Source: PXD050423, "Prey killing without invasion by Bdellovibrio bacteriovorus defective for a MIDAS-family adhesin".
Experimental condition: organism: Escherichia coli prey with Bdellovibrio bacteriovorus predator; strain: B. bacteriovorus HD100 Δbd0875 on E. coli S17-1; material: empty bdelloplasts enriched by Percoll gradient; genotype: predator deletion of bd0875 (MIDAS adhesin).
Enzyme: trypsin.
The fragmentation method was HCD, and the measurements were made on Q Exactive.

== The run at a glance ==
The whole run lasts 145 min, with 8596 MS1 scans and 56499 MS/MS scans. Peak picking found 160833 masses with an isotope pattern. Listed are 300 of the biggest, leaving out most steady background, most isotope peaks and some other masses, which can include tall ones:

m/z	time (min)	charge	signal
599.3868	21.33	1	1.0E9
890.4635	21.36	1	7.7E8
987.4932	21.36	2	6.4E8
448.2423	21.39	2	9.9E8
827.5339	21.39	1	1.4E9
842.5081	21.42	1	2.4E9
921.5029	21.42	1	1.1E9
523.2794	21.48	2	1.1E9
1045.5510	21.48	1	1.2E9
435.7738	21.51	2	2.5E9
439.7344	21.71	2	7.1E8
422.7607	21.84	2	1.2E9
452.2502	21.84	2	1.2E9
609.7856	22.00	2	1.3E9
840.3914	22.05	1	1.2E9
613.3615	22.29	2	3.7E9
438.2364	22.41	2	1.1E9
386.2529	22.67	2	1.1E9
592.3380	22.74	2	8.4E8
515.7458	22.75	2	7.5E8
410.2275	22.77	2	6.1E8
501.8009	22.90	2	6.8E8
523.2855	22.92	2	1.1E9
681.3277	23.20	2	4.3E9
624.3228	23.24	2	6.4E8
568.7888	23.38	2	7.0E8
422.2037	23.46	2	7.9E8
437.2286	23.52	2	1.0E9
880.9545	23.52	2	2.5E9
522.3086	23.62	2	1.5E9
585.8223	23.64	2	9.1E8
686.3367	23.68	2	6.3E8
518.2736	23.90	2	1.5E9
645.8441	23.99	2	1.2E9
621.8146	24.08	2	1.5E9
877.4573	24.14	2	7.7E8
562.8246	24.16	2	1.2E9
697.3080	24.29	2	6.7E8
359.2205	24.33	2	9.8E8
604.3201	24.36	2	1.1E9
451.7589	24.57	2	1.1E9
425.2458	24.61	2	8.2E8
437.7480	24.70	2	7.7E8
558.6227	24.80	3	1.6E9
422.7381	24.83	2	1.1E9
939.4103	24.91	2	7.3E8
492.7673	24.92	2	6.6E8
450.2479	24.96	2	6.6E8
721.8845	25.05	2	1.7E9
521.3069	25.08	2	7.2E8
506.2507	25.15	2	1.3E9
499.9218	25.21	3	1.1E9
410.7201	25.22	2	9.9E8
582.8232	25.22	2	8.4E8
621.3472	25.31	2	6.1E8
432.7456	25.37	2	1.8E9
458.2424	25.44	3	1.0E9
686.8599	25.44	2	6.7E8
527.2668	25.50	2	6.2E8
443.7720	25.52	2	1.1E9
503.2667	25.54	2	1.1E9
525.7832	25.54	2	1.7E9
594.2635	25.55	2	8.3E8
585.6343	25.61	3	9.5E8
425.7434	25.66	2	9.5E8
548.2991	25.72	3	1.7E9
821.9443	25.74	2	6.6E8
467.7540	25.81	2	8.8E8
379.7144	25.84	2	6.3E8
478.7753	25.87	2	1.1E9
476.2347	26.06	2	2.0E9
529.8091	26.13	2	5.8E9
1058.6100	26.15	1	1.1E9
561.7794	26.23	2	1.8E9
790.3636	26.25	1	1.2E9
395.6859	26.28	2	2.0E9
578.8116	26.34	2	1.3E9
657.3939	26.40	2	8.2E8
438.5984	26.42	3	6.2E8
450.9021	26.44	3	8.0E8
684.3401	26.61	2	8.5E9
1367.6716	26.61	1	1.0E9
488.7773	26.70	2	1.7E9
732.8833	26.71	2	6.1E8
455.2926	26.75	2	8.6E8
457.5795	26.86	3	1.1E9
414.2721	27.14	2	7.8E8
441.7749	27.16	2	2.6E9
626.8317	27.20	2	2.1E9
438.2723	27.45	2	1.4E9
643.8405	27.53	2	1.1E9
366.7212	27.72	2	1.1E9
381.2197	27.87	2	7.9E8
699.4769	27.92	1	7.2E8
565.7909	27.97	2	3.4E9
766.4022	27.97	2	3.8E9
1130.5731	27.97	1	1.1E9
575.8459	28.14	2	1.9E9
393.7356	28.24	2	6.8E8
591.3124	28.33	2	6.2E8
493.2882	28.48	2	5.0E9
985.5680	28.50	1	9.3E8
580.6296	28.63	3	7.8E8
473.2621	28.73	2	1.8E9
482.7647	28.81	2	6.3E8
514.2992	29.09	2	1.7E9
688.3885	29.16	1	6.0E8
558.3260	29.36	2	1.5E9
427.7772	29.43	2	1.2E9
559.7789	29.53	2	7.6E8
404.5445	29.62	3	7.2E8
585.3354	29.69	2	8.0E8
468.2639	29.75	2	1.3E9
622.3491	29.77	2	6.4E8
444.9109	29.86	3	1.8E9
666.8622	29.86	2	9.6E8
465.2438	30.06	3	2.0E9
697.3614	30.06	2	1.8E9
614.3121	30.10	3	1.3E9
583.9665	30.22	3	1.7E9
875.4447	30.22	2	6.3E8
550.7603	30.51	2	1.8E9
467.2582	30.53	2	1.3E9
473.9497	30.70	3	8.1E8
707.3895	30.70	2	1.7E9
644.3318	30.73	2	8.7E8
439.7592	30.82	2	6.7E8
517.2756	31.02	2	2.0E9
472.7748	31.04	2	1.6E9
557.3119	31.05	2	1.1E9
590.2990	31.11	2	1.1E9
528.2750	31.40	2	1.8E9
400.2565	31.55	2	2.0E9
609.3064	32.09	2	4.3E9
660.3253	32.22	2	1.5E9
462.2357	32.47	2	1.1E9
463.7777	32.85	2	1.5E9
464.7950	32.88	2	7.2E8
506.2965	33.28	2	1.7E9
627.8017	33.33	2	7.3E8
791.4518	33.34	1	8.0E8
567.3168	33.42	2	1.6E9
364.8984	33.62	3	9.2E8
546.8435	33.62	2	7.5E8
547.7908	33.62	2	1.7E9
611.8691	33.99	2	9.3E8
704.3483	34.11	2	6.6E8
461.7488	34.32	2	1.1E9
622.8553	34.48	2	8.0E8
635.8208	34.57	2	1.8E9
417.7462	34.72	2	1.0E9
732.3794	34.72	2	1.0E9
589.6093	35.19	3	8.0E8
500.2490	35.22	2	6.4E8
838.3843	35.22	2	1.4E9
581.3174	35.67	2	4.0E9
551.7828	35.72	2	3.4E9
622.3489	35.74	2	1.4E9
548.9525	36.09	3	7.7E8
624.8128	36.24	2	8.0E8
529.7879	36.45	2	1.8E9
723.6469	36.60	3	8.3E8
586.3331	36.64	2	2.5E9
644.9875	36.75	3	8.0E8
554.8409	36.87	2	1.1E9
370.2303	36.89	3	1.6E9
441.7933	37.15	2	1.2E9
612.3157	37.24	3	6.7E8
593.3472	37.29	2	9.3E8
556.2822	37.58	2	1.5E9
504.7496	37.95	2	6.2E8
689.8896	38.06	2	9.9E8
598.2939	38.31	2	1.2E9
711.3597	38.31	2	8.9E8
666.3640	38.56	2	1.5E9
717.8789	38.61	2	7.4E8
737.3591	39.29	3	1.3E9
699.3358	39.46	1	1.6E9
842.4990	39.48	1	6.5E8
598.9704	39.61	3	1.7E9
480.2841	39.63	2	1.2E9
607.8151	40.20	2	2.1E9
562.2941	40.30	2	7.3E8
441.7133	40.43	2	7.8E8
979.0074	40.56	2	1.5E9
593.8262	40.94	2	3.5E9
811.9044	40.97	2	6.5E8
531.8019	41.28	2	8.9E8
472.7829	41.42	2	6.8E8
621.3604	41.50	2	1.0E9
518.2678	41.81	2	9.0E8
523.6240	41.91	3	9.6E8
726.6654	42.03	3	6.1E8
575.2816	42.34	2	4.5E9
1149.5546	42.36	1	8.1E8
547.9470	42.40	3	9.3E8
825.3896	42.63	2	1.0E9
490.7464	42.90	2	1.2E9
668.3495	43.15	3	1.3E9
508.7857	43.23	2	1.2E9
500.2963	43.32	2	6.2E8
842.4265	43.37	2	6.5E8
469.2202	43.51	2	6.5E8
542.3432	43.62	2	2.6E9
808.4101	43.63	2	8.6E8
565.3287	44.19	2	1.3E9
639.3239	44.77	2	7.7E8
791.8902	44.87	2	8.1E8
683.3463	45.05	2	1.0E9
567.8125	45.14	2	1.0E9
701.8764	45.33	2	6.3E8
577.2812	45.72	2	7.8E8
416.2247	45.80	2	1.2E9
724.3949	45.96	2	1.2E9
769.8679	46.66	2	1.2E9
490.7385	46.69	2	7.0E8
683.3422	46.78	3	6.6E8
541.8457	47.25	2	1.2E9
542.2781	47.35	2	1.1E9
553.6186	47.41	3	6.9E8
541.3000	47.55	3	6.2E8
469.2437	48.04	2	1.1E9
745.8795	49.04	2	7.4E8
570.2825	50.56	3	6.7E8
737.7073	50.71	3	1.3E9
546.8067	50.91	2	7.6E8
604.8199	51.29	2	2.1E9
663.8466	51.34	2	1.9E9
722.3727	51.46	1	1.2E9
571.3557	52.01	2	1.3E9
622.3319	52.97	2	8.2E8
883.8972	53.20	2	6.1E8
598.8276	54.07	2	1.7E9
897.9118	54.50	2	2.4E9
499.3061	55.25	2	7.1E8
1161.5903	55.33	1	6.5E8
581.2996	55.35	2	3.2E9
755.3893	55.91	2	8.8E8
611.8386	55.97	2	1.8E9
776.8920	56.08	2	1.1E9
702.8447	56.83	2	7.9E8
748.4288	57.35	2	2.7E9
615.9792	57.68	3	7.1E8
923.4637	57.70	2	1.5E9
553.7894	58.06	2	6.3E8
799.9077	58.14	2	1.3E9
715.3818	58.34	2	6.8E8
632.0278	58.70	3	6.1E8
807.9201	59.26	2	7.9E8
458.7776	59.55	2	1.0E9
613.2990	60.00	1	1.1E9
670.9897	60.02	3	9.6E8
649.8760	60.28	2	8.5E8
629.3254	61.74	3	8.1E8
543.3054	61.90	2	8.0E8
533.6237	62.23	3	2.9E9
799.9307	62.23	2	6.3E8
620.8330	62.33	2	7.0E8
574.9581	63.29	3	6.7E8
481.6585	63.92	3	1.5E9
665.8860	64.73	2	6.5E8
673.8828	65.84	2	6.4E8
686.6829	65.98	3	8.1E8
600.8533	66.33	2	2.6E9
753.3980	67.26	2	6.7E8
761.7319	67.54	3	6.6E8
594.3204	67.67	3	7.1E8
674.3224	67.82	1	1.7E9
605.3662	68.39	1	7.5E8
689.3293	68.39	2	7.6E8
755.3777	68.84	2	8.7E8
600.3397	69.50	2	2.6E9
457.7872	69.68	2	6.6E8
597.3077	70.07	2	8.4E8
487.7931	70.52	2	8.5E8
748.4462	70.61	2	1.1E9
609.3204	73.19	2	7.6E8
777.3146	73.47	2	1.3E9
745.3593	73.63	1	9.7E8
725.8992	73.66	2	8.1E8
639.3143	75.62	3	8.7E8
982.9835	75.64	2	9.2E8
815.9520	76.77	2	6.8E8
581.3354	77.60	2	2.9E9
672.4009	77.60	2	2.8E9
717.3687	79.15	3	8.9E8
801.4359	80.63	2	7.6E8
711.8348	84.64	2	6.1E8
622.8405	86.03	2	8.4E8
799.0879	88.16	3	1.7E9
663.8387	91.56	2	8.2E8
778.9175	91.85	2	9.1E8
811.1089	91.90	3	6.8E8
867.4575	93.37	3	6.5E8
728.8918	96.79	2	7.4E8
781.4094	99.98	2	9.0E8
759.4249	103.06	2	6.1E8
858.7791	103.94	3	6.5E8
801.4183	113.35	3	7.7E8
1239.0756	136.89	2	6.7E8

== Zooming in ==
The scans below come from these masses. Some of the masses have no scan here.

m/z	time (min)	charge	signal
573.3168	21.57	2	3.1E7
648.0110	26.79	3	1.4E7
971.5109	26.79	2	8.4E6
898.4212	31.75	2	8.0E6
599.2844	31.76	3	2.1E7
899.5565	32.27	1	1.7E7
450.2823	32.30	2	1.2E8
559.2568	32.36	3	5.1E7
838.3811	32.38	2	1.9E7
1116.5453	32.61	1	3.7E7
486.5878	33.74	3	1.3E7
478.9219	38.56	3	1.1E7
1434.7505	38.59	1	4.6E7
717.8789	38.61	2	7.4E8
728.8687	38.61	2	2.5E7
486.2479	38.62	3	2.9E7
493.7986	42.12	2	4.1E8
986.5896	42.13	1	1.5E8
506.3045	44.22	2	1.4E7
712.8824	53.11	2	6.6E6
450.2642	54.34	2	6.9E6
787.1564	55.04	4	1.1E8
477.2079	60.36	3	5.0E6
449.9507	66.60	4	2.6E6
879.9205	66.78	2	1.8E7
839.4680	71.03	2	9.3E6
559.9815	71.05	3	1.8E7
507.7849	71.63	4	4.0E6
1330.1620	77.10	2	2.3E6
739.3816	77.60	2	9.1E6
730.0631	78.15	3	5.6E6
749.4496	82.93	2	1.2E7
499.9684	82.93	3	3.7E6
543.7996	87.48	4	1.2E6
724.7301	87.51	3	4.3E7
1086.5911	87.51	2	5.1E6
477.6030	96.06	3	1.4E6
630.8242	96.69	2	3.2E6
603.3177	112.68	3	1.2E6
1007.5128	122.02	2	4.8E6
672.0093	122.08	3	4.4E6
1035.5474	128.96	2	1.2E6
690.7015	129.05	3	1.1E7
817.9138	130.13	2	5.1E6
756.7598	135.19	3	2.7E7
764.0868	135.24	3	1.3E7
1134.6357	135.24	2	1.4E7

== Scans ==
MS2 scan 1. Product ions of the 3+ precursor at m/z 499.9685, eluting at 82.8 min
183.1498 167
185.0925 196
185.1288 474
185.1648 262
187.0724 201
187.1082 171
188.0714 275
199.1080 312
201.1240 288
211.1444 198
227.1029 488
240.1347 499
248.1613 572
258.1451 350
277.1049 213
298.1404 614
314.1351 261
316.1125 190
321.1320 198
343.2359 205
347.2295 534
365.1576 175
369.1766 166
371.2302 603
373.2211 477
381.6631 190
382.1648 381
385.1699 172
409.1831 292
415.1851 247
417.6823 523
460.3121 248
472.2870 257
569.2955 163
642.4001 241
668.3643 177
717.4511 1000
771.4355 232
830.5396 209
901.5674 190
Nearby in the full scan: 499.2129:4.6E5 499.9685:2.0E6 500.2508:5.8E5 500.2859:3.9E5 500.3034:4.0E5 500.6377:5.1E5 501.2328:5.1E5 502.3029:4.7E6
Ranking:
1. ALVSPEAIGSLIVTK (0.99)
Interpreted peaks: 185.1288 -> b2, 240.1347 -> int(IGS-H2O), 248.1613 -> y2, 258.1451 -> int(IGS), 298.1404 -> int(PEA), 314.1351 -> int(SPE), 343.2359 -> a4, 347.2295 -> y3, 371.2302 -> b4, 385.1699 -> int(SPEA), 460.3121 -> y4, 668.3643 -> b7, 717.4511 -> y7, 830.5396 -> y8, 901.5674 -> y9

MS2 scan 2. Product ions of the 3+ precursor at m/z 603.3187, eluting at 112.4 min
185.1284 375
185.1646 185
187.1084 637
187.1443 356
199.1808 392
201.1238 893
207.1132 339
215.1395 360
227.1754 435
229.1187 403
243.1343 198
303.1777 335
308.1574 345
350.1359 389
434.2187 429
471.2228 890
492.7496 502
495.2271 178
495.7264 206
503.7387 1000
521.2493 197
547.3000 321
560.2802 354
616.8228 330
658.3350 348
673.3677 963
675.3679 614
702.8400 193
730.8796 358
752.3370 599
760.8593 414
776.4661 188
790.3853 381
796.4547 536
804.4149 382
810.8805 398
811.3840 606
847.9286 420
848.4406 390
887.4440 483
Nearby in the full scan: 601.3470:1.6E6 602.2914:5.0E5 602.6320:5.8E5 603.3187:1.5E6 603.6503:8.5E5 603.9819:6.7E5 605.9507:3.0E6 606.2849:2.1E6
Ranking: no confident match

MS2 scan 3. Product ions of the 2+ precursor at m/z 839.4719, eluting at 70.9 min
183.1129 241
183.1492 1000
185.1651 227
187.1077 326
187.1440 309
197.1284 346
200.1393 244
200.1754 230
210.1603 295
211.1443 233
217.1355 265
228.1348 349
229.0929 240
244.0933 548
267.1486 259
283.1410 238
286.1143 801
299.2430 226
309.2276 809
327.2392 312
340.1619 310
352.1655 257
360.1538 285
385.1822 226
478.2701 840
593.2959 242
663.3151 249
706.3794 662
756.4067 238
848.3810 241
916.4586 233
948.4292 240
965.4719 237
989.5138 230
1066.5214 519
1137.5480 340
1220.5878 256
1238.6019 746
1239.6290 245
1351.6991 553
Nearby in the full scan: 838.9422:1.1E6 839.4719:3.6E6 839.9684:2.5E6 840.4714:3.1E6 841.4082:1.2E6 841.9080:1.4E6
Ranking:
1. KVVITATQMLDSMIK (0.99)
Interpreted peaks: 200.1754 -> a2, 210.1603 -> b2-H2O, 211.1443 -> b2-NH3, 299.2430 -> a3, 309.2276 -> b3-H2O, 327.2392 -> b3, 478.2701 -> y4, 593.2959 -> y5, 706.3794 -> y6, 965.4719 -> y8, 1066.5214 -> y9, 1137.5480 -> y10, 1220.5878 -> y11-H2O, 1238.6019 -> y11, 1351.6991 -> y12
Probable co-eluting peptide: NGGGVILTITSMAAENK, 2+, precursor 838.44. Ions: 229.0929 -> b3, 286.1143 -> b4, 385.1822 -> b5, 663.3151 -> y6

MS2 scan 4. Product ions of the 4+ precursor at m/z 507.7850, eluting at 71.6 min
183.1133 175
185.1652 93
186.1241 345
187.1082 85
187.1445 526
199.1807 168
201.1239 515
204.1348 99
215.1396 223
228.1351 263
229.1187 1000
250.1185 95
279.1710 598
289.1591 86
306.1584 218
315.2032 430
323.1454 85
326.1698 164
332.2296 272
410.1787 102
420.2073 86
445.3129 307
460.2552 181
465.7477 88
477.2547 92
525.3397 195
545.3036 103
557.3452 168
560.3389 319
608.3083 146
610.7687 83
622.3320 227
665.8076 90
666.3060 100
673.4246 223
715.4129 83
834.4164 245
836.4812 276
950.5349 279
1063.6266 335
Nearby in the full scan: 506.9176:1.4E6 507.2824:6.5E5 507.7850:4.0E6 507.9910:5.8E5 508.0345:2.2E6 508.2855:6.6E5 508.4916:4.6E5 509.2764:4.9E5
Ranking:
1. VSHGQLETILNYIDIGKK (0.98)
Interpreted peaks: 187.1082 -> b2, 306.1584 -> b3-H2O, 315.2032 -> y3-NH3, 323.1454 -> int(HGQ), 332.2296 -> y3, 410.1787 -> int(SHGQ), 445.3129 -> y4, 560.3389 -> y5, 622.3320 -> b6, 673.4246 -> y6, 834.4164 -> b8-H2O, 836.4812 -> y7, 950.5349 -> y8, 1063.6266 -> y9

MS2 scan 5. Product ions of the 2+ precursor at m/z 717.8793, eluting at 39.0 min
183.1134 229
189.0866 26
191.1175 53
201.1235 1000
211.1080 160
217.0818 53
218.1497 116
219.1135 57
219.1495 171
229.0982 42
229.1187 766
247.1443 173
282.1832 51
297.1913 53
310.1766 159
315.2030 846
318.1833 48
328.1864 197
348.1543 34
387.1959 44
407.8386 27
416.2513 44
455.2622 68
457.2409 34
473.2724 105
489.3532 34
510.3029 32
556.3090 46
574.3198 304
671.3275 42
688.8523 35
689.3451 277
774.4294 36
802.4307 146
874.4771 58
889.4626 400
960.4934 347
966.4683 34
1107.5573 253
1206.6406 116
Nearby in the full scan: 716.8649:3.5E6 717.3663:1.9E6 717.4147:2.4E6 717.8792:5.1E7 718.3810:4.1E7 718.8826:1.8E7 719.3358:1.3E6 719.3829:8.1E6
Ranking:
1. EVVFASIDTGTPAK (0.99)
Interpreted peaks: 189.0866 -> int(DT-CO), 191.1175 -> int(FA-CO), 201.1235 -> a2, 211.1080 -> b2-H2O, 217.0818 -> int(DT), 218.1497 -> y2, 219.1135 -> int(FA), 219.1495 -> int(VF-CO), 229.1187 -> b2, 247.1443 -> int(VF), 297.1913 -> y3-H2O, 310.1766 -> b3-H2O, 315.2030 -> y3, 318.1833 -> int(VFA), 328.1864 -> b3, 416.2513 -> y4, 455.2622 -> y5-H2O, 457.2409 -> b4-H2O, 473.2724 -> y5, 556.3090 -> y6-H2O, 574.3198 -> y6, 689.3451 -> y7, 802.4307 -> y8, 889.4626 -> y9, 960.4934 -> y10, 1206.6406 -> y12

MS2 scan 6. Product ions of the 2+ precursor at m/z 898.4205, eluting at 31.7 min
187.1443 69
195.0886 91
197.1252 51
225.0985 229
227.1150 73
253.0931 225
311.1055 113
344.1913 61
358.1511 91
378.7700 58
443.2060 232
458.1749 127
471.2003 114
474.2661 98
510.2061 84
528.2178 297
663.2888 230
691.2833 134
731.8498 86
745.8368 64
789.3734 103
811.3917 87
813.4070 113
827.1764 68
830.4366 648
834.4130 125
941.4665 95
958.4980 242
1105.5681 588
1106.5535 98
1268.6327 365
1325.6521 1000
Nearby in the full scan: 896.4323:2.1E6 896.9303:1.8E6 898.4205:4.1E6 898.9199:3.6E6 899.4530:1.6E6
Ranking:
1. AFDHGYFQGPTTGLER (0.99)
Interpreted peaks: 195.0886 -> int(HG), 225.0985 -> int(DH-CO), 253.0931 -> int(DH), 358.1511 -> int(HGY), 443.2060 -> a4, 471.2003 -> b4, 474.2661 -> y4, 510.2061 -> b5-H2O, 528.2178 -> b5, 663.2888 -> a6, 691.2833 -> b6, 789.3734 -> y14++, 813.4070 -> y8-NH3, 830.4366 -> y8, 941.4665 -> y9-NH3, 958.4980 -> y9, 1105.5681 -> y10, 1268.6327 -> y11, 1325.6521 -> y12

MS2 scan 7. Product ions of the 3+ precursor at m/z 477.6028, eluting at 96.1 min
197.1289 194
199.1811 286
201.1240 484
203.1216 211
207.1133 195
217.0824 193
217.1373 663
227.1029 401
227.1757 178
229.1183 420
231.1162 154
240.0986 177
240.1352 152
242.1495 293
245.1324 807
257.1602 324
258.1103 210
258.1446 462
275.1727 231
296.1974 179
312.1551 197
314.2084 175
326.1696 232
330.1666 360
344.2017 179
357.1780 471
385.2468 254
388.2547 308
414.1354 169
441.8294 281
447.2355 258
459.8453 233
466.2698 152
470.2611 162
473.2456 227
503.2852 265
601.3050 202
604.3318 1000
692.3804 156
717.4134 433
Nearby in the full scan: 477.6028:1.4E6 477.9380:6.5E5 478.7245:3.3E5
Ranking:
1. LMVEQILTDLQK (0.99)
Interpreted peaks: 199.1811 -> int(IL-CO), 201.1240 -> int(VE-CO), 203.1216 -> int(MV-CO), 217.0824 -> int(TD), 217.1373 -> a2, 227.1757 -> int(IL), 229.1183 -> int(VE), 231.1162 -> int(MV), 240.0986 -> int(EQ-H2O), 242.1495 -> int(QI), 245.1324 -> b2, 257.1602 -> y2-H2O, 258.1103 -> int(EQ), 258.1446 -> y2-NH3, 275.1727 -> y2, 312.1551 -> int(LTD-H2O), 330.1666 -> int(LTD), 344.2017 -> b3, 357.1780 -> int(VEQ), 388.2547 -> y3, 470.2611 -> int(VEQI), 473.2456 -> b4, 503.2852 -> y4, 601.3050 -> b5, 604.3318 -> y5, 717.4134 -> y6

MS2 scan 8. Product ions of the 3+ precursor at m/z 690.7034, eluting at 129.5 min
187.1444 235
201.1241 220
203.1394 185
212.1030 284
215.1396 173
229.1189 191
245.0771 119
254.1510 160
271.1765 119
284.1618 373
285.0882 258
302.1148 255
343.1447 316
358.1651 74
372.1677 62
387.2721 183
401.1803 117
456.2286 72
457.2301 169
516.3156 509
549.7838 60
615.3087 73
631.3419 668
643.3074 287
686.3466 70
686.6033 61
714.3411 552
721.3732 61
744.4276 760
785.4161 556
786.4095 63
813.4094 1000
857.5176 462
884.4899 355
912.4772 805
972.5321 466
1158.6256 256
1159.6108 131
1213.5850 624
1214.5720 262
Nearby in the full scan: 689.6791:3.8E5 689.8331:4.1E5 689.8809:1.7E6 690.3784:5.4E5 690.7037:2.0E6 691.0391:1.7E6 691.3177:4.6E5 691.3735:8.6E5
Ranking:
1. VEREEAVVWDILDEVIR (0.99)
Interpreted peaks: 201.1241 -> a2, 229.1189 -> b2, 245.0771 -> int(DE), 271.1765 -> y2-NH3, 302.1148 -> int(WD), 387.2721 -> y3, 401.1803 -> int(VWD), 457.2301 -> int(DILD), 516.3156 -> y4, 549.7838 -> b9++, 615.3087 -> a5, 631.3419 -> y5, 643.3074 -> b5, 686.3466 -> a6, 714.3411 -> b6, 744.4276 -> y6, 785.4161 -> a7, 813.4094 -> b7, 857.5176 -> y7, 884.4899 -> a8, 912.4772 -> b8, 972.5321 -> y8, 1158.6256 -> y9, 1213.5850 -> b10

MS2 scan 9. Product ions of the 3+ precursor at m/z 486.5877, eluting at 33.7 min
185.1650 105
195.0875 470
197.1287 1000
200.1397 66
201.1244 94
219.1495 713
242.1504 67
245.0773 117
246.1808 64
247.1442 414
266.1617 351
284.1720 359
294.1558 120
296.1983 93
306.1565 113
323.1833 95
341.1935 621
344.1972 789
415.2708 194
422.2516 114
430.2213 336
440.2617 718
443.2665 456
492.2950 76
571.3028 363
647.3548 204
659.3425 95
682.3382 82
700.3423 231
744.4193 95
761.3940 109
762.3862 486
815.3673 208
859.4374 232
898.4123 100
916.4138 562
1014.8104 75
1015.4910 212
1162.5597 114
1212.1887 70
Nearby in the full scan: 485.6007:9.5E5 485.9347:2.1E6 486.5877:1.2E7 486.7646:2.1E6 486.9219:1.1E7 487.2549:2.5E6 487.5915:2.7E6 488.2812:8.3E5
Ranking:
1. VPVFVTDEMVGHK (0.99)
Interpreted peaks: 195.0875 -> int(GH), 197.1287 -> b2, 201.1244 -> int(VT), 219.1495 -> int(VF-CO), 245.0773 -> int(DE), 247.1442 -> int(VF), 266.1617 -> y2-H2O, 284.1720 -> y2, 294.1558 -> int(VGH), 296.1983 -> b3, 323.1833 -> y3-H2O, 341.1935 -> y3, 344.1972 -> int(PVF), 415.2708 -> a4, 422.2516 -> y4-H2O, 440.2617 -> y4, 443.2665 -> b4, 571.3028 -> y5, 659.3425 -> int(PVFVTD), 682.3382 -> y6-H2O, 700.3423 -> y6, 815.3673 -> y7, 898.4123 -> y8-H2O, 916.4138 -> y8, 1015.4910 -> y9, 1162.5597 -> y10

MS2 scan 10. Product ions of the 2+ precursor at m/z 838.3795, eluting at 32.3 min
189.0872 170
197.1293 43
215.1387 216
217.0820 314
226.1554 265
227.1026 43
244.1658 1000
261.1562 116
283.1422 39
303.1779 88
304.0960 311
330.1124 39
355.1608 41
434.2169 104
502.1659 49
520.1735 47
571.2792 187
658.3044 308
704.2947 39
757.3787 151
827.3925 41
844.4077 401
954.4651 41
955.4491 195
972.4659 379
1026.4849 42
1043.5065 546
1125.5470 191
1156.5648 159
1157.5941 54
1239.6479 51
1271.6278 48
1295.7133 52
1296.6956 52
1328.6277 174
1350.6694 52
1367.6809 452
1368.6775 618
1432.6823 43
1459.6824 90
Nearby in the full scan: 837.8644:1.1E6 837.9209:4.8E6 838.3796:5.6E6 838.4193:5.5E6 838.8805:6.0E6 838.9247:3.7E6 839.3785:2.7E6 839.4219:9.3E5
Ranking:
1. SEMGDLAQSVSHMQR (0.99)
Interpreted peaks: 189.0872 -> a2, 217.0820 -> b2, 303.1779 -> y2, 304.0960 -> int(MGD), 330.1124 -> b3-H2O, 434.2169 -> y3, 502.1659 -> b5-H2O, 520.1735 -> b5, 571.2792 -> y4, 658.3044 -> y5, 704.2947 -> b7, 757.3787 -> y6, 827.3925 -> y7-NH3, 844.4077 -> y7, 954.4651 -> y8-H2O, 955.4491 -> y8-NH3, 972.4659 -> y8, 1026.4849 -> y9-NH3, 1043.5065 -> y9, 1271.6278 -> y11, 1328.6277 -> y12, 1459.6824 -> y13

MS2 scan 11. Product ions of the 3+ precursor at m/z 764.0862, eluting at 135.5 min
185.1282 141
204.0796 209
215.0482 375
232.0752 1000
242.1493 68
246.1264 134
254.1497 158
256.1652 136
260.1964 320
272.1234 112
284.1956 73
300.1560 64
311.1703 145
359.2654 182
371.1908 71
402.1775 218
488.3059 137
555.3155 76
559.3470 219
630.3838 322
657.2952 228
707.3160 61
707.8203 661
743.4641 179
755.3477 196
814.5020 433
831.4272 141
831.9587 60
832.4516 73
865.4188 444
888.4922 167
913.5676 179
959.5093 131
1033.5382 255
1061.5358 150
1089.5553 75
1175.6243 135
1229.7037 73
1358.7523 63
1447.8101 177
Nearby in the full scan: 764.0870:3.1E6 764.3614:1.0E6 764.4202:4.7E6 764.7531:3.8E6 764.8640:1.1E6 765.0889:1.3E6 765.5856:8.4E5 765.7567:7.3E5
Ranking: unknown

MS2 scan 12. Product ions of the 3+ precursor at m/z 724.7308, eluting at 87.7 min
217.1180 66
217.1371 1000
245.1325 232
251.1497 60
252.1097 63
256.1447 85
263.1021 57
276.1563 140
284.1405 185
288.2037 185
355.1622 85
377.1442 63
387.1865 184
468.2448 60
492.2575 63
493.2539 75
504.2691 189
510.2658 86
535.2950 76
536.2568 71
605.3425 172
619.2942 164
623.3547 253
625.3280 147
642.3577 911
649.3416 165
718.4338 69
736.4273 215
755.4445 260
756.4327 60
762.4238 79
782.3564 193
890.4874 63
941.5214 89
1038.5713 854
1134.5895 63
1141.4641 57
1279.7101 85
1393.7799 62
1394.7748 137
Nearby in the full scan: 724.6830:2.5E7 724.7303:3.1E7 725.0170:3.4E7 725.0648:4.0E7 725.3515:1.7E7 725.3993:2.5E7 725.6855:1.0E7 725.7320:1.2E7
Ranking:
1. MIIGNIHNLQPWLPQELR (0.90)
Interpreted peaks: 217.1371 -> a2, 245.1325 -> b2, 251.1497 -> int(IH), 252.1097 -> int(HN), 256.1447 -> int(PW-CO), 284.1405 -> int(PW), 288.2037 -> y2, 355.1622 -> int(PQE), 468.2448 -> int(LPQE), 493.2539 -> int(HNLQ), 625.3280 -> b6-NH3, 642.3577 -> b6, 755.4445 -> y6, 941.5214 -> y7, 1038.5713 -> y8, 1134.5895 -> b10, 1279.7101 -> y10, 1393.7799 -> y11

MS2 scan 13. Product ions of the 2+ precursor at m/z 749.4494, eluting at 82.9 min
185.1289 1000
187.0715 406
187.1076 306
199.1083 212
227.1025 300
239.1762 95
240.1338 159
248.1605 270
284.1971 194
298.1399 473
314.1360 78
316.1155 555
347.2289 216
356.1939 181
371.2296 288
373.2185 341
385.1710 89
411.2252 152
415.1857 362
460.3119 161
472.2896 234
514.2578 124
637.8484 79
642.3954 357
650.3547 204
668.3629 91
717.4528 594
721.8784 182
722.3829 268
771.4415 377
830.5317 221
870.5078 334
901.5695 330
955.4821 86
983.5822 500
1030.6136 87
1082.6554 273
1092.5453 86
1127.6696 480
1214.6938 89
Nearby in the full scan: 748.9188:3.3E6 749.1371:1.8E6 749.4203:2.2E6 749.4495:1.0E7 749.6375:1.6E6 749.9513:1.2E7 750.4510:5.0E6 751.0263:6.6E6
The same neutral mass as scan 1, at another charge and at about the same time. Shared peaks include that scan's b4, b7, y2, y3, y4, y7, y8 and y9.
Ranking:
1. ALVSPEAIGSLIVTK (0.99)
Interpreted peaks: 185.1289 -> b2, 248.1605 -> y2, 284.1971 -> b3, 298.1399 -> int(PEA), 314.1360 -> int(SPE), 347.2289 -> y3, 371.2296 -> b4, 385.1710 -> int(SPEA), 411.2252 -> int(PEAI), 460.3119 -> y4, 650.3547 -> b7-H2O, 668.3629 -> b7, 717.4528 -> y7, 830.5317 -> y8, 901.5695 -> y9, 1030.6136 -> y10, 1127.6696 -> y11, 1214.6938 -> y12

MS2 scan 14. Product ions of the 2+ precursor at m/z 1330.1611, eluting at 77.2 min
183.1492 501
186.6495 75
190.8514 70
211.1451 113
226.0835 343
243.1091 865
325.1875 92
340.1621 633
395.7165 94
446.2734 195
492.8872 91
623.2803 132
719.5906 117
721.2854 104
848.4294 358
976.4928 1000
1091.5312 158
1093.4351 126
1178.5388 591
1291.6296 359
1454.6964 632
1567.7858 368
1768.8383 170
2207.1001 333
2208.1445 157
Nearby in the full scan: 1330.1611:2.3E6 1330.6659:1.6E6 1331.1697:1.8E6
Ranking:
1. NQPIPLNNSNLYLSDGALC[Carbamidomethyl]EAVTR (0.99)
Interpreted peaks: 183.1492 -> int(PI-CO), 211.1451 -> int(PI), 226.0835 -> b2-NH3, 243.1091 -> b2, 325.1875 -> int(PLN), 340.1621 -> b3, 446.2734 -> y4, 848.4294 -> y7, 976.4928 -> y9, 1091.5312 -> y10, 1178.5388 -> y11, 1291.6296 -> y12, 1454.6964 -> y13, 1567.7858 -> y14, 1768.8383 -> y16, 2207.1001 -> y20

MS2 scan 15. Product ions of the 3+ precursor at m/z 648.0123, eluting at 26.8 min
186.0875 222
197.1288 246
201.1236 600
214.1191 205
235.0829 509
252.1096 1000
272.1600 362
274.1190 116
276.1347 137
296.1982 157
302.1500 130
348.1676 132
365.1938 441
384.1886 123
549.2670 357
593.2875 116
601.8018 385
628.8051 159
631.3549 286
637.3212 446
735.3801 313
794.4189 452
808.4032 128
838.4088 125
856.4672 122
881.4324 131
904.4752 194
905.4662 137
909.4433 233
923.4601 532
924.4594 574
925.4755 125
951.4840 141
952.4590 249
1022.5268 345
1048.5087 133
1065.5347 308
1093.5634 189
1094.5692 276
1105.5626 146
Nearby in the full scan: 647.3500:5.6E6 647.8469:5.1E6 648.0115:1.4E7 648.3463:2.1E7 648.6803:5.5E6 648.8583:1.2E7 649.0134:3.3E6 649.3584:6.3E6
Ranking:
1. NHLTGETQALHAPVVVNAA (0.90)
Interpreted peaks: 235.0829 -> b2-NH3, 252.1096 -> b2, 272.1600 -> int(LTG), 296.1982 -> int(PVV), 348.1676 -> b3-NH3, 365.1938 -> b3, 593.2875 -> b11-NH3++, 601.8018 -> b11++, 628.8051 -> b12-NH3++, 637.3212 -> b12++, 735.3801 -> b14++, 924.4594 -> a9, 952.4590 -> b9, 1048.5087 -> b10-NH3, 1065.5347 -> b10

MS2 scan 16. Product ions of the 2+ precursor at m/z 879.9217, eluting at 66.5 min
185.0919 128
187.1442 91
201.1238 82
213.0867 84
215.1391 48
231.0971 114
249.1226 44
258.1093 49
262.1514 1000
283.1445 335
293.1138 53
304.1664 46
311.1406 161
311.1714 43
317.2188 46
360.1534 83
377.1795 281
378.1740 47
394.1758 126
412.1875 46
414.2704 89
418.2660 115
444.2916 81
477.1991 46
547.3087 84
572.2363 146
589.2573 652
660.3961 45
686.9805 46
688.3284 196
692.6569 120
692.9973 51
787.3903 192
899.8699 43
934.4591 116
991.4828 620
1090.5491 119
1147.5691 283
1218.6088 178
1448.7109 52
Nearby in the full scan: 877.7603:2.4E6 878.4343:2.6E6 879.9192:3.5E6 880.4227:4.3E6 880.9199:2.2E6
Ranking:
1. YFTEAGVGFVVPDDSR (0.99)
Interpreted peaks: 185.0919 -> int(PD-CO), 213.0867 -> int(PD), 231.0971 -> int(TE), 249.1226 -> int(FT), 258.1093 -> int(EAG), 262.1514 -> y2, 283.1445 -> a2, 304.1664 -> int(VGF), 311.1406 -> b2, 360.1534 -> y3-NH3, 377.1795 -> y3, 394.1758 -> b3-H2O, 412.1875 -> b3, 572.2363 -> y5-NH3, 589.2573 -> y5, 688.3284 -> y6, 787.3903 -> y7, 934.4591 -> y8, 991.4828 -> y9, 1090.5491 -> y10, 1147.5691 -> y11, 1218.6088 -> y12, 1448.7109 -> y14

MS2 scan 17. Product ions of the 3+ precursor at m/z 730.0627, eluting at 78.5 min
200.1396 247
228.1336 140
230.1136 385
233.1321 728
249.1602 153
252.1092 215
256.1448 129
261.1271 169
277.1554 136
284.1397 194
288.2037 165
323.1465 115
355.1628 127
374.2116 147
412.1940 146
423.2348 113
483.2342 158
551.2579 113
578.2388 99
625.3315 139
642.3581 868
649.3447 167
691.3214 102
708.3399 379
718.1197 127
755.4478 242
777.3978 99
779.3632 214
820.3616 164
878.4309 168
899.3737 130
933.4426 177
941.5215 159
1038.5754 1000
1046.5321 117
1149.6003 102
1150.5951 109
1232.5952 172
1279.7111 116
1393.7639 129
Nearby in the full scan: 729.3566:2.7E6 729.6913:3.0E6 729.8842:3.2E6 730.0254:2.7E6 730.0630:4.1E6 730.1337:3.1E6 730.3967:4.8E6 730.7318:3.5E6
Compared with scan 12, this peptide measures about 16.00 Da heavier. Recurring here: scan 12's y2, y6, y7, y8, y10 and y11. Shifted by that mass: that scan's b2 to 261.1271.
Ranking:
1. M[Oxidation]IIGNIHNLQPWLPQELR (0.99)
Interpreted peaks: 200.1396 -> int(NI-CO), 228.1336 -> int(NI), 233.1321 -> a2, 252.1092 -> int(HN), 256.1448 -> int(PW-CO), 261.1271 -> b2, 284.1397 -> int(PW), 288.2037 -> y2, 355.1628 -> int(PQE), 374.2116 -> b3, 625.3315 -> y5-NH3, 642.3581 -> y5, 755.4478 -> y6, 941.5215 -> y7, 1038.5754 -> y8, 1149.6003 -> y9-NH3, 1150.5951 -> y9-NH3 iso1, 1279.7111 -> y10, 1393.7639 -> y11

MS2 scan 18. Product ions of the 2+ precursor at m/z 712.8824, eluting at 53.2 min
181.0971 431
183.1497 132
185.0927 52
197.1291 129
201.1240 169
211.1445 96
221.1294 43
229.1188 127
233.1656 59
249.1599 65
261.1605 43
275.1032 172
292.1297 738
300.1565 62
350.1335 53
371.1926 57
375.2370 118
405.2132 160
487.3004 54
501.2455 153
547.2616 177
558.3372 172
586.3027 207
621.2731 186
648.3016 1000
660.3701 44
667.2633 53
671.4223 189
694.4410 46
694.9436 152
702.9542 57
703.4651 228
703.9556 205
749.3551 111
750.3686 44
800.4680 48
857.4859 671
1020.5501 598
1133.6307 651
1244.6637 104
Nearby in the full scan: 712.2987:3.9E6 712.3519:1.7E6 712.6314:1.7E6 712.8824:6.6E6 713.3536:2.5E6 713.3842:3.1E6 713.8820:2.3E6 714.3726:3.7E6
Ranking:
1. YQLYGELALAQR (0.99)
Interpreted peaks: 275.1032 -> b2-NH3, 292.1297 -> b2, 300.1565 -> int(GEL), 350.1335 -> int(YGE), 371.1926 -> int(GELA), 405.2132 -> b3, 487.3004 -> y4, 558.3372 -> y5, 671.4223 -> y6, 800.4680 -> y7, 857.4859 -> y8, 1020.5501 -> y9, 1133.6307 -> y10, 1244.6637 -> y11-NH3

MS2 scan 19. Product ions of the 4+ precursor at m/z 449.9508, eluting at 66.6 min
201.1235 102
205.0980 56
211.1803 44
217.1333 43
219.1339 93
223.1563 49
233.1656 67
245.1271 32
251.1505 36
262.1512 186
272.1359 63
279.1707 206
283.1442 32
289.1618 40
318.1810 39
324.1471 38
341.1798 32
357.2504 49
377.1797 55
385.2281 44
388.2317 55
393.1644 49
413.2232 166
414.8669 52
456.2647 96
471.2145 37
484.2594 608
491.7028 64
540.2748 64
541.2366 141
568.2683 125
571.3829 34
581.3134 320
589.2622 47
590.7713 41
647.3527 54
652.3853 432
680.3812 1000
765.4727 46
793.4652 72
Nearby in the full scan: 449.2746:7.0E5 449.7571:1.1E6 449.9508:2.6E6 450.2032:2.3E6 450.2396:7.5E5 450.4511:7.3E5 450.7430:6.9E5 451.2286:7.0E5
Ranking: unknown

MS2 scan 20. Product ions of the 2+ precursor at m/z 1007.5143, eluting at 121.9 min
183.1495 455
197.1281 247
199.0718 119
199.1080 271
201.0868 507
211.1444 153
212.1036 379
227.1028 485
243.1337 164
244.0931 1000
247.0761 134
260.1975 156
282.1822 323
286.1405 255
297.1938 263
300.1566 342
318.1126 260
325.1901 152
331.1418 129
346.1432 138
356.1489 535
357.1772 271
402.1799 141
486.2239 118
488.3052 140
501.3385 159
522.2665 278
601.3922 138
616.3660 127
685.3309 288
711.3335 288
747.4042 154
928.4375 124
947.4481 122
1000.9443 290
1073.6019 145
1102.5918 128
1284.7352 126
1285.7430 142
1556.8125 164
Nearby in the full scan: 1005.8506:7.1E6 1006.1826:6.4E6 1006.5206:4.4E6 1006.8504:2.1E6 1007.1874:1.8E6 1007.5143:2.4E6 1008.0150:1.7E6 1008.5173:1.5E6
Ranking:
1. DGALTPEEVQQVMDLLQK (0.90)
Interpreted peaks: 244.0931 -> b3, 346.1432 -> int(VMD), 357.1772 -> b4, 501.3385 -> y4, 616.3660 -> y5, 711.3335 -> int(PEEVQQ), 747.4042 -> y6, 1102.5918 -> y9, 1556.8125 -> y13

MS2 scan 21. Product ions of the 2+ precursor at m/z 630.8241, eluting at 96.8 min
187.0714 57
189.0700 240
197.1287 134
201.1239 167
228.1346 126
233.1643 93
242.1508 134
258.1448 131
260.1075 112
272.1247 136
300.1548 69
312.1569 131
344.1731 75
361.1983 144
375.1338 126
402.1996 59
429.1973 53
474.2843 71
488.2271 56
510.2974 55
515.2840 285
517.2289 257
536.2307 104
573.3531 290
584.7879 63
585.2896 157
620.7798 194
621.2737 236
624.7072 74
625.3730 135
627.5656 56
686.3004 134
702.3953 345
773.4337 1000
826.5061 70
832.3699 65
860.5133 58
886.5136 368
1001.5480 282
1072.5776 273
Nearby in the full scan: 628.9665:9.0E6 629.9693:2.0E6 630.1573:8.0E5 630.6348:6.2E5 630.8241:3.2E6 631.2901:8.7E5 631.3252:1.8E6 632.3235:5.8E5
Ranking:
1. GMADIAEVLWR (0.99)
Interpreted peaks: 187.0714 -> int(AD), 189.0700 -> b2, 260.1075 -> b3, 300.1548 -> int(ADI), 344.1731 -> y2-NH3, 361.1983 -> y2, 375.1338 -> b4, 429.1973 -> int(DIAE), 474.2843 -> y3, 573.3531 -> y4, 702.3953 -> y5, 773.4337 -> y6, 886.5136 -> y7, 1001.5480 -> y8, 1072.5776 -> y9

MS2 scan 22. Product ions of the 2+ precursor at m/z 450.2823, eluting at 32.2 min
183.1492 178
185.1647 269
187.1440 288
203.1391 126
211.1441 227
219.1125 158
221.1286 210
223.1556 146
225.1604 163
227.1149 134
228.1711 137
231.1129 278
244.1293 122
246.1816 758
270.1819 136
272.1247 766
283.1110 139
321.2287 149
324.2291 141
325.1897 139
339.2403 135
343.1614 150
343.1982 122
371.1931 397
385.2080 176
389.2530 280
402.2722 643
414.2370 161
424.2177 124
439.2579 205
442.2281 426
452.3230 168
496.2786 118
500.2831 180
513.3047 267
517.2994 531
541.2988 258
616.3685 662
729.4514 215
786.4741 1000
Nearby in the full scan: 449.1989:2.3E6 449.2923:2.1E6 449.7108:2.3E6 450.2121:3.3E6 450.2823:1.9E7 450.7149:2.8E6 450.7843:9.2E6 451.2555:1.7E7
Ranking:
1. IGLVDGVVK (0.99)
Interpreted peaks: 228.1711 -> y2-H2O, 246.1816 -> y2, 270.1819 -> int(GLV), 272.1247 -> int(VDG), 371.1931 -> int(VDGV), 385.2080 -> int(GLVD), 402.2722 -> y4, 517.2994 -> y5, 616.3685 -> y6, 729.4514 -> y7, 786.4741 -> y8

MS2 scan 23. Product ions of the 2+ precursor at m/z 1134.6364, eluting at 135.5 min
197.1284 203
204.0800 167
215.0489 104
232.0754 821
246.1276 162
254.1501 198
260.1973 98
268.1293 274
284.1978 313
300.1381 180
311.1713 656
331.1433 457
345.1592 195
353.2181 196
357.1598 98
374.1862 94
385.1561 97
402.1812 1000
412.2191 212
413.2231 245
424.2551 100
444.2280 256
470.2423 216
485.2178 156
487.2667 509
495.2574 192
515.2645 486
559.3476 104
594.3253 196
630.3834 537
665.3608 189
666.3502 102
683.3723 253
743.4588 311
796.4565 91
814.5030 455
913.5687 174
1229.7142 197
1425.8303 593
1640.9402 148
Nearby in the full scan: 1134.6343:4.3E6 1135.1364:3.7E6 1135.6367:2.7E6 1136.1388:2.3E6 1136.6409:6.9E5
Ranking:
1. AC[Carbamidomethyl]IGIITNPVNTTVAIAAEVLK (0.99)
Interpreted peaks: 197.1284 -> int(PV), 204.0800 -> a2, 232.0754 -> b2, 260.1973 -> y2, 284.1978 -> int(IGI), 311.1713 -> int(NPV), 331.1433 -> int(C[Carbamidomethyl]IG), 345.1592 -> b3, 374.1862 -> a4, 402.1812 -> b4, 412.2191 -> int(TNPV), 444.2280 -> int(C[Carbamidomethyl]IGI), 487.2667 -> a5, 515.2645 -> b5, 559.3476 -> y5, 630.3834 -> y6, 743.4588 -> y7, 814.5030 -> y8, 913.5687 -> y9, 1229.7142 -> y12, 1425.8303 -> y14, 1640.9402 -> y16

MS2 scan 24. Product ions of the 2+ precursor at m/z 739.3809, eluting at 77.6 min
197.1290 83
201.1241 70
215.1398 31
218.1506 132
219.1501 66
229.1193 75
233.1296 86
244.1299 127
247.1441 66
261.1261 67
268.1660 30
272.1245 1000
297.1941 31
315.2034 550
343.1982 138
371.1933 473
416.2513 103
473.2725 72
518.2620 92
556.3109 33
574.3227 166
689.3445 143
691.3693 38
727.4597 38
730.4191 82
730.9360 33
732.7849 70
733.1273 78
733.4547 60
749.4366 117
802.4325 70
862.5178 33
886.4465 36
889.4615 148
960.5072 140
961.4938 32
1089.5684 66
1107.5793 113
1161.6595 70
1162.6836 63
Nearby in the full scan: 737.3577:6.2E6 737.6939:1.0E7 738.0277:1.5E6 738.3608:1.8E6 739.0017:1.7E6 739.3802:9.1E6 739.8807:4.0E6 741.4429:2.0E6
Against scan 5, the neutral mass is about 43.00 Da heavier. Recurring here: that scan's y3, y4, y5, y6, y7, y8, y9 and y10. Moved by the same mass: that scan's b2 to 272.1245, b3 to 371.1933.
Ranking:
1. [Carbamyl]-EVVFASIDTGTPAK (0.90)
Interpreted peaks: 201.1241 -> y2-NH3, 218.1506 -> y2, 219.1501 -> int(VF-CO), 229.1193 -> int(ID), 244.1299 -> a2, 247.1441 -> int(VF), 272.1245 -> b2, 297.1941 -> y3-H2O, 315.2034 -> y3, 343.1982 -> a3, 371.1933 -> b3, 416.2513 -> y4, 473.2725 -> y5, 518.2620 -> b4, 556.3109 -> y6-H2O, 574.3227 -> y6, 689.3445 -> y7, 802.4325 -> y8, 889.4615 -> y9, 960.5072 -> y10, 1089.5684 -> y11-H2O, 1107.5793 -> y11

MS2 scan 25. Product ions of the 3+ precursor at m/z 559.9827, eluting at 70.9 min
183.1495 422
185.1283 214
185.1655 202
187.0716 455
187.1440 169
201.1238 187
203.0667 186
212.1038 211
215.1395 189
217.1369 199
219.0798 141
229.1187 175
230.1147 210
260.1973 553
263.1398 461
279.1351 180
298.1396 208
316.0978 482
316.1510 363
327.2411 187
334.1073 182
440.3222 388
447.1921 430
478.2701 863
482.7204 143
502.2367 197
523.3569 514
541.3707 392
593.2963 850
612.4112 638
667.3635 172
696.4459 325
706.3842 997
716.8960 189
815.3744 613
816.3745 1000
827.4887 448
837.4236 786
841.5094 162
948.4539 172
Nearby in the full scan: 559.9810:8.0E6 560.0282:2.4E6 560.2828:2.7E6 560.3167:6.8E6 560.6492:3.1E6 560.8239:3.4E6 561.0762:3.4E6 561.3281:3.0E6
Same neutral mass as scan 3, at another charge and at about the same time. The peaks in common include that scan's b3, y4, y5 and y6.
Ranking:
1. KVVITATQMLDSMIK (0.99)
Interpreted peaks: 187.1440 -> int(IT-CO), 201.1238 -> int(LD-CO), 203.0667 -> int(DS), 212.1038 -> int(TQ-H2O), 215.1395 -> int(IT), 219.0798 -> int(SM), 229.1187 -> int(LD), 230.1147 -> int(TQ), 260.1973 -> y2, 298.1396 -> int(LDS-H2O), 316.0978 -> int(DSM-H2O), 316.1510 -> int(LDS), 327.2411 -> b3, 334.1073 -> int(DSM), 440.3222 -> b4, 447.1921 -> int(MLDS), 478.2701 -> y4, 523.3569 -> b5-H2O, 541.3707 -> b5, 593.2963 -> y5, 612.4112 -> b6, 706.3842 -> y6, 837.4236 -> y7, 841.5094 -> b8, 948.4539 -> y8-NH3

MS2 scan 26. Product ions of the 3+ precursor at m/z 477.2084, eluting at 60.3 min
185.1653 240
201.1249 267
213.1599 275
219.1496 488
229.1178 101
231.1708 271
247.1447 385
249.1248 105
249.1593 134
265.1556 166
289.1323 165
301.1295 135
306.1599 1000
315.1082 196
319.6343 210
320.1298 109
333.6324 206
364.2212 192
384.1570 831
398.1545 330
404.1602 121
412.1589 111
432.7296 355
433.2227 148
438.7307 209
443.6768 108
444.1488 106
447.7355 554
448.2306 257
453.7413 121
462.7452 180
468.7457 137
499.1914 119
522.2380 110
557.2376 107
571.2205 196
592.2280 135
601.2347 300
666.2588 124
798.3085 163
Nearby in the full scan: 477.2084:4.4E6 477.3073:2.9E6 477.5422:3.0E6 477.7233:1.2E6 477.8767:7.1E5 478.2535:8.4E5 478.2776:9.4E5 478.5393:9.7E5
Ranking:
1. AIWEQELTDMR with a calcium ion in place of two protons (+37.947 Da) (unlocalised) (0.40)
2. something unlisted (0.60)
Interpreted peaks: 289.1323 -> y2-NH3, 306.1599 -> y2, 404.1602 -> y3-NH3, 522.2380 -> y4, 666.2588 -> b5

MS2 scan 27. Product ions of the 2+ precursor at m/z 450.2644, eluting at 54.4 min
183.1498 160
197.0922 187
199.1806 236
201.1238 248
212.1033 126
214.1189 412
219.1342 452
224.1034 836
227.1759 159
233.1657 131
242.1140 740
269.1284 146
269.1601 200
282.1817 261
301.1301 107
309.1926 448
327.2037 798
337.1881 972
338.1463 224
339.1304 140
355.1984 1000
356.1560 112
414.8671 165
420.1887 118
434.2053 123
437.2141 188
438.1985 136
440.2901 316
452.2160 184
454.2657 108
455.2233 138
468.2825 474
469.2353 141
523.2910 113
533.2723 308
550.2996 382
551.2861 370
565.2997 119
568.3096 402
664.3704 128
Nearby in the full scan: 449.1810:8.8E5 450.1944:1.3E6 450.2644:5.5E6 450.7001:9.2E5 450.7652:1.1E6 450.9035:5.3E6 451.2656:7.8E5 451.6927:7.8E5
Ranking:
1. VNPGSIILS (0.99)
Interpreted peaks: 197.0922 -> b2-NH3, 201.1238 -> y2-H2O, 214.1189 -> b2, 219.1342 -> y2, 224.1034 -> int(PGS-H2O), 242.1140 -> int(PGS), 355.1984 -> int(PGSI), 356.1560 -> int(NPGS), 437.2141 -> b5-H2O, 438.1985 -> b5-NH3, 455.2233 -> b5, 468.2825 -> int(PGSII), 550.2996 -> b6-H2O, 551.2861 -> b6-NH3, 568.3096 -> b6, 664.3704 -> b7-NH3

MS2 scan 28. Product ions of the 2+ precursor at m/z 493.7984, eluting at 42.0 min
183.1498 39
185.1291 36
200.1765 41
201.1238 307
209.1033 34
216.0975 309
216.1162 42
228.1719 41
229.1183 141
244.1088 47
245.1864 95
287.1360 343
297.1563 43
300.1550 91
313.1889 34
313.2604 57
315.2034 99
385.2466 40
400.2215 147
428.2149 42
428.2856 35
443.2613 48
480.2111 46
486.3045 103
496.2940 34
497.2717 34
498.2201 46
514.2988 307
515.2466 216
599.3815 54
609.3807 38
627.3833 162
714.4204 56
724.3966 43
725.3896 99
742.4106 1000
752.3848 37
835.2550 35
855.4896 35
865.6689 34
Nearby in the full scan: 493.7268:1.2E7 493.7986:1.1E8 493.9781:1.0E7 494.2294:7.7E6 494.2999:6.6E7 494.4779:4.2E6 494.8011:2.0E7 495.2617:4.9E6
Ranking:
1. KVSQALDIL (0.99)
Interpreted peaks: 185.1291 -> int(AL), 200.1765 -> a2, 201.1238 -> int(LD-CO), 216.0975 -> int(SQ), 228.1719 -> b2, 229.1183 -> int(LD), 245.1864 -> y2, 287.1360 -> int(SQA), 300.1550 -> int(ALD), 313.1889 -> int(QAL), 315.2034 -> b3, 400.2215 -> int(SQAL), 428.2149 -> int(QALD), 443.2613 -> b4, 486.3045 -> a5, 496.2940 -> b5-H2O, 497.2717 -> b5-NH3, 514.2988 -> b5, 627.3833 -> b6, 714.4204 -> a7, 724.3966 -> b7-H2O, 725.3896 -> b7-NH3, 742.4106 -> b7, 855.4896 -> b8

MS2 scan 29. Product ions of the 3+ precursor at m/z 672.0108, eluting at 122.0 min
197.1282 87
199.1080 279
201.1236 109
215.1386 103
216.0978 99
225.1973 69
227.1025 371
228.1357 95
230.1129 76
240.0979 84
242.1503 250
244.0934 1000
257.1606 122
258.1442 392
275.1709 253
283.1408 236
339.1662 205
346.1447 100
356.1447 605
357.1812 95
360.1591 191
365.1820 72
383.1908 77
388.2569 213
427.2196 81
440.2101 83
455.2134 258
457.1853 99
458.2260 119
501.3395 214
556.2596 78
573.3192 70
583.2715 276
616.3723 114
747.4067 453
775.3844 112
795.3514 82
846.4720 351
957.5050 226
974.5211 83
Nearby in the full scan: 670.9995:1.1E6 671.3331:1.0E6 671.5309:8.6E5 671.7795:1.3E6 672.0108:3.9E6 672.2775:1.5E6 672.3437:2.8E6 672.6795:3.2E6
Same neutral mass as scan 20, in a different charge state and at about the same time. Shared peaks include scan 20's b3, b4, y4, y5 and y6.
Ranking:
1. DGALTPEEVQQVMDLLQK (0.99)
Interpreted peaks: 197.1282 -> int(LT-H2O), 199.1080 -> int(TP), 215.1386 -> int(LT), 216.0978 -> a3, 227.1025 -> int(PE), 228.1357 -> int(VQ), 242.1503 -> int(LQ), 244.0934 -> b3, 257.1606 -> y2-H2O, 258.1442 -> y2-NH3, 275.1709 -> y2, 339.1662 -> b4-H2O, 346.1447 -> int(VMD), 356.1447 -> int(PEE), 357.1812 -> b4, 360.1591 -> int(MDL), 388.2569 -> y3, 440.2101 -> b5-H2O, 455.2134 -> int(PEEV), 458.2260 -> b5, 501.3395 -> y4, 583.2715 -> int(PEEVQ), 616.3723 -> y5, 747.4067 -> y6, 795.3514 -> b8-H2O, 846.4720 -> y7, 957.5050 -> y8-NH3, 974.5211 -> y8

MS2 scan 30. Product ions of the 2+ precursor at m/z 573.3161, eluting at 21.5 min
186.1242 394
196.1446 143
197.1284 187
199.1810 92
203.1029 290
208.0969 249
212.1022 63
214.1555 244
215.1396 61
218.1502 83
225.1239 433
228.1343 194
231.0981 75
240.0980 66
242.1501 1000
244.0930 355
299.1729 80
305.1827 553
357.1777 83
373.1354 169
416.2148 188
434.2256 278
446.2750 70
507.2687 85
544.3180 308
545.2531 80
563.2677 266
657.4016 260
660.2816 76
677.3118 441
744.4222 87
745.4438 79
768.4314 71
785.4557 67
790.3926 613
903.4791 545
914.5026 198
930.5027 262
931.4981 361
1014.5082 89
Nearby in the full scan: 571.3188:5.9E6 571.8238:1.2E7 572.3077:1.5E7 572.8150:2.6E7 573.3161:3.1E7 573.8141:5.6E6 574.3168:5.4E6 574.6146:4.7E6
Ranking:
1. IQILNEESAK isolated at M+1 (0.99)
Interpreted peaks: 214.1555 -> a2, 218.1502 -> y2, 225.1239 -> b2-NH3, 228.1343 -> int(LN), 242.1501 -> b2, 244.0930 -> int(NE), 305.1827 -> y3, 357.1777 -> int(LNE), 373.1354 -> int(NEE), 416.2148 -> y4-H2O, 434.2256 -> y4, 507.2687 -> y9-H2O++, 545.2531 -> y5-H2O, 563.2677 -> y5, 660.2816 -> y6-NH3, 677.3118 -> y6, 790.3926 -> y7, 903.4791 -> y8, 1014.5082 -> y9-NH3

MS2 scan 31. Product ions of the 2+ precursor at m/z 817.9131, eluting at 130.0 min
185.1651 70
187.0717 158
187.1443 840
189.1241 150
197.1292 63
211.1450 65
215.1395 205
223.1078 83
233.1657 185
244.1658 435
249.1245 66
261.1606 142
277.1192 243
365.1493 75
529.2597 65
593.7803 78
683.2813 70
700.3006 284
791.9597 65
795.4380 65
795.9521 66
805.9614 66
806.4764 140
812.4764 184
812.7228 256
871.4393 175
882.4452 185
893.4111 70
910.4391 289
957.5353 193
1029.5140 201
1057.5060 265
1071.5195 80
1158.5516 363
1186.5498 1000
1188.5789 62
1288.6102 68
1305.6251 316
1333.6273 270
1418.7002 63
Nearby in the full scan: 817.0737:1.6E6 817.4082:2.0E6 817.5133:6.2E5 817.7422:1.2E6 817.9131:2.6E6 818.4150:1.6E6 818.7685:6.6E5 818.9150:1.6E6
Ranking:
1. DAENNRPLFEFLGL (0.99)
Interpreted peaks: 187.0717 -> b2, 189.1241 -> y2, 529.2597 -> b9++, 593.7803 -> b10++, 683.2813 -> b6-NH3, 700.3006 -> b6, 882.4452 -> a8, 893.4111 -> b8-NH3, 910.4391 -> b8, 1029.5140 -> a9, 1057.5060 -> b9, 1158.5516 -> a10, 1186.5498 -> b10, 1305.6251 -> a11, 1333.6273 -> b11

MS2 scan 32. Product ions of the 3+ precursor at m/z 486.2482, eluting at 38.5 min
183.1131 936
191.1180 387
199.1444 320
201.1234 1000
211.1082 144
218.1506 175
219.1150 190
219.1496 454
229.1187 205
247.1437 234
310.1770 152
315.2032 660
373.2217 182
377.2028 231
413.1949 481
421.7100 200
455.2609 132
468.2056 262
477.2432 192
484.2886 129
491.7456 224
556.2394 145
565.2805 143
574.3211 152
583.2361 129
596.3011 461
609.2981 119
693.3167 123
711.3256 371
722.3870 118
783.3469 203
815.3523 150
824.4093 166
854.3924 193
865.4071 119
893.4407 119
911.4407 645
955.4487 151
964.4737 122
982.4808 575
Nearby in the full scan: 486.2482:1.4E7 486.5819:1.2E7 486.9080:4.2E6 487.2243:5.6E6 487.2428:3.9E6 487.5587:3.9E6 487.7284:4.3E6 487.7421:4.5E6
Compared with scan 5, the neutral mass is about 21.98 Da heavier. Shared peaks include scan 5's b2, y2, y3 and y6. Moved by the same mass: that scan's y7 to 711.3256, y8 to 824.4093, y9 to 911.4407, y10 to 982.4808.
Ranking:
1. EVVFASIDTGTPAK + a sodium ion in place of a proton (+21.982 Da) (site open) (0.90)
Interpreted peaks: 191.1180 -> int(FA-CO), 199.1444 -> int(VV), 201.1234 -> a2, 211.1082 -> b2-H2O, 218.1506 -> y2, 219.1150 -> int(FA), 219.1496 -> int(VF-CO), 229.1187 -> b2, 247.1437 -> int(VF), 310.1770 -> b3-H2O, 315.2032 -> y3, 455.2609 -> y5-H2O, 491.7456 -> y10++, 565.2805 -> y11++, 574.3211 -> y6, 693.3167 -> y7-H2O, 711.3256 -> y7, 824.4093 -> y8, 865.4071 -> b8-H2O, 893.4407 -> y9-H2O, 911.4407 -> y9, 964.4737 -> y10-H2O, 982.4808 -> y10

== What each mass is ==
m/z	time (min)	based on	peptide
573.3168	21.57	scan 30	IQILNEESAK isolated at M+1
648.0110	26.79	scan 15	NHLTGETQALHAPVVVNAA
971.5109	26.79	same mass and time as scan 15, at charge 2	NHLTGETQALHAPVVVNAA
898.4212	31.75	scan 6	AFDHGYFQGPTTGLER
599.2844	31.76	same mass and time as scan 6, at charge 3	AFDHGYFQGPTTGLER
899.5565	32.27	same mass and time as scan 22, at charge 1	IGLVDGVVK
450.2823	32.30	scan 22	IGLVDGVVK
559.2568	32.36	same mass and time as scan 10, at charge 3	SEMGDLAQSVSHMQR
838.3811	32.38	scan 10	SEMGDLAQSVSHMQR
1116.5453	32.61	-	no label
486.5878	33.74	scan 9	VPVFVTDEMVGHK
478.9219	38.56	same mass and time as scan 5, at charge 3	EVVFASIDTGTPAK
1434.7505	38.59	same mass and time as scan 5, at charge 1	EVVFASIDTGTPAK
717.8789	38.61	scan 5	EVVFASIDTGTPAK
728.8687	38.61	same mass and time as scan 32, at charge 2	EVVFASIDTGTPAK, carrying a sodium ion in place of a proton (+21.982 Da) at an undetermined site
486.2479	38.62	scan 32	EVVFASIDTGTPAK with a sodium ion in place of a proton (+21.982 Da); the site is not settled
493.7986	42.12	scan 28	KVSQALDIL
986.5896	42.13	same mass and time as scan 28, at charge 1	KVSQALDIL
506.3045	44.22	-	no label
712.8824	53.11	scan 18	YQLYGELALAQR
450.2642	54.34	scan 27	VNPGSIILS
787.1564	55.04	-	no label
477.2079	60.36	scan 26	AIWEQELTDMR and a calcium ion in place of two protons (+37.947 Da), position not fixed by the fragments (only a guess)
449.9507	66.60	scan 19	no label
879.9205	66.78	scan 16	YFTEAGVGFVVPDDSR
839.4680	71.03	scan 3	KVVITATQMLDSMIK
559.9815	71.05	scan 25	KVVITATQMLDSMIK
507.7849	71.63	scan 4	VSHGQLETILNYIDIGKK
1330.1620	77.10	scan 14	NQPIPLNNSNLYLSDGALC[Carbamidomethyl]EAVTR
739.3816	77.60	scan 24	[Carbamyl]-EVVFASIDTGTPAK
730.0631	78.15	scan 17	M[Oxidation]IIGNIHNLQPWLPQELR
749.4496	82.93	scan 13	ALVSPEAIGSLIVTK
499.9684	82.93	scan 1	ALVSPEAIGSLIVTK
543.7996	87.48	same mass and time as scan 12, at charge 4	MIIGNIHNLQPWLPQELR
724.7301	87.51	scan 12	MIIGNIHNLQPWLPQELR
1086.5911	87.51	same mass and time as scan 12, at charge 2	MIIGNIHNLQPWLPQELR
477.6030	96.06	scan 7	LMVEQILTDLQK
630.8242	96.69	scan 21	GMADIAEVLWR
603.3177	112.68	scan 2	no label
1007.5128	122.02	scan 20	DGALTPEEVQQVMDLLQK
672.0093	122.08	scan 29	DGALTPEEVQQVMDLLQK
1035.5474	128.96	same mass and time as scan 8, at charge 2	VEREEAVVWDILDEVIR
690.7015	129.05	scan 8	VEREEAVVWDILDEVIR
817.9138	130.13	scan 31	DAENNRPLFEFLGL
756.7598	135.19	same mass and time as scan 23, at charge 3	AC[Carbamidomethyl]IGIITNPVNTTVAIAAEVLK
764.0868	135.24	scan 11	no label
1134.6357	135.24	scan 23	AC[Carbamidomethyl]IGIITNPVNTTVAIAAEVLK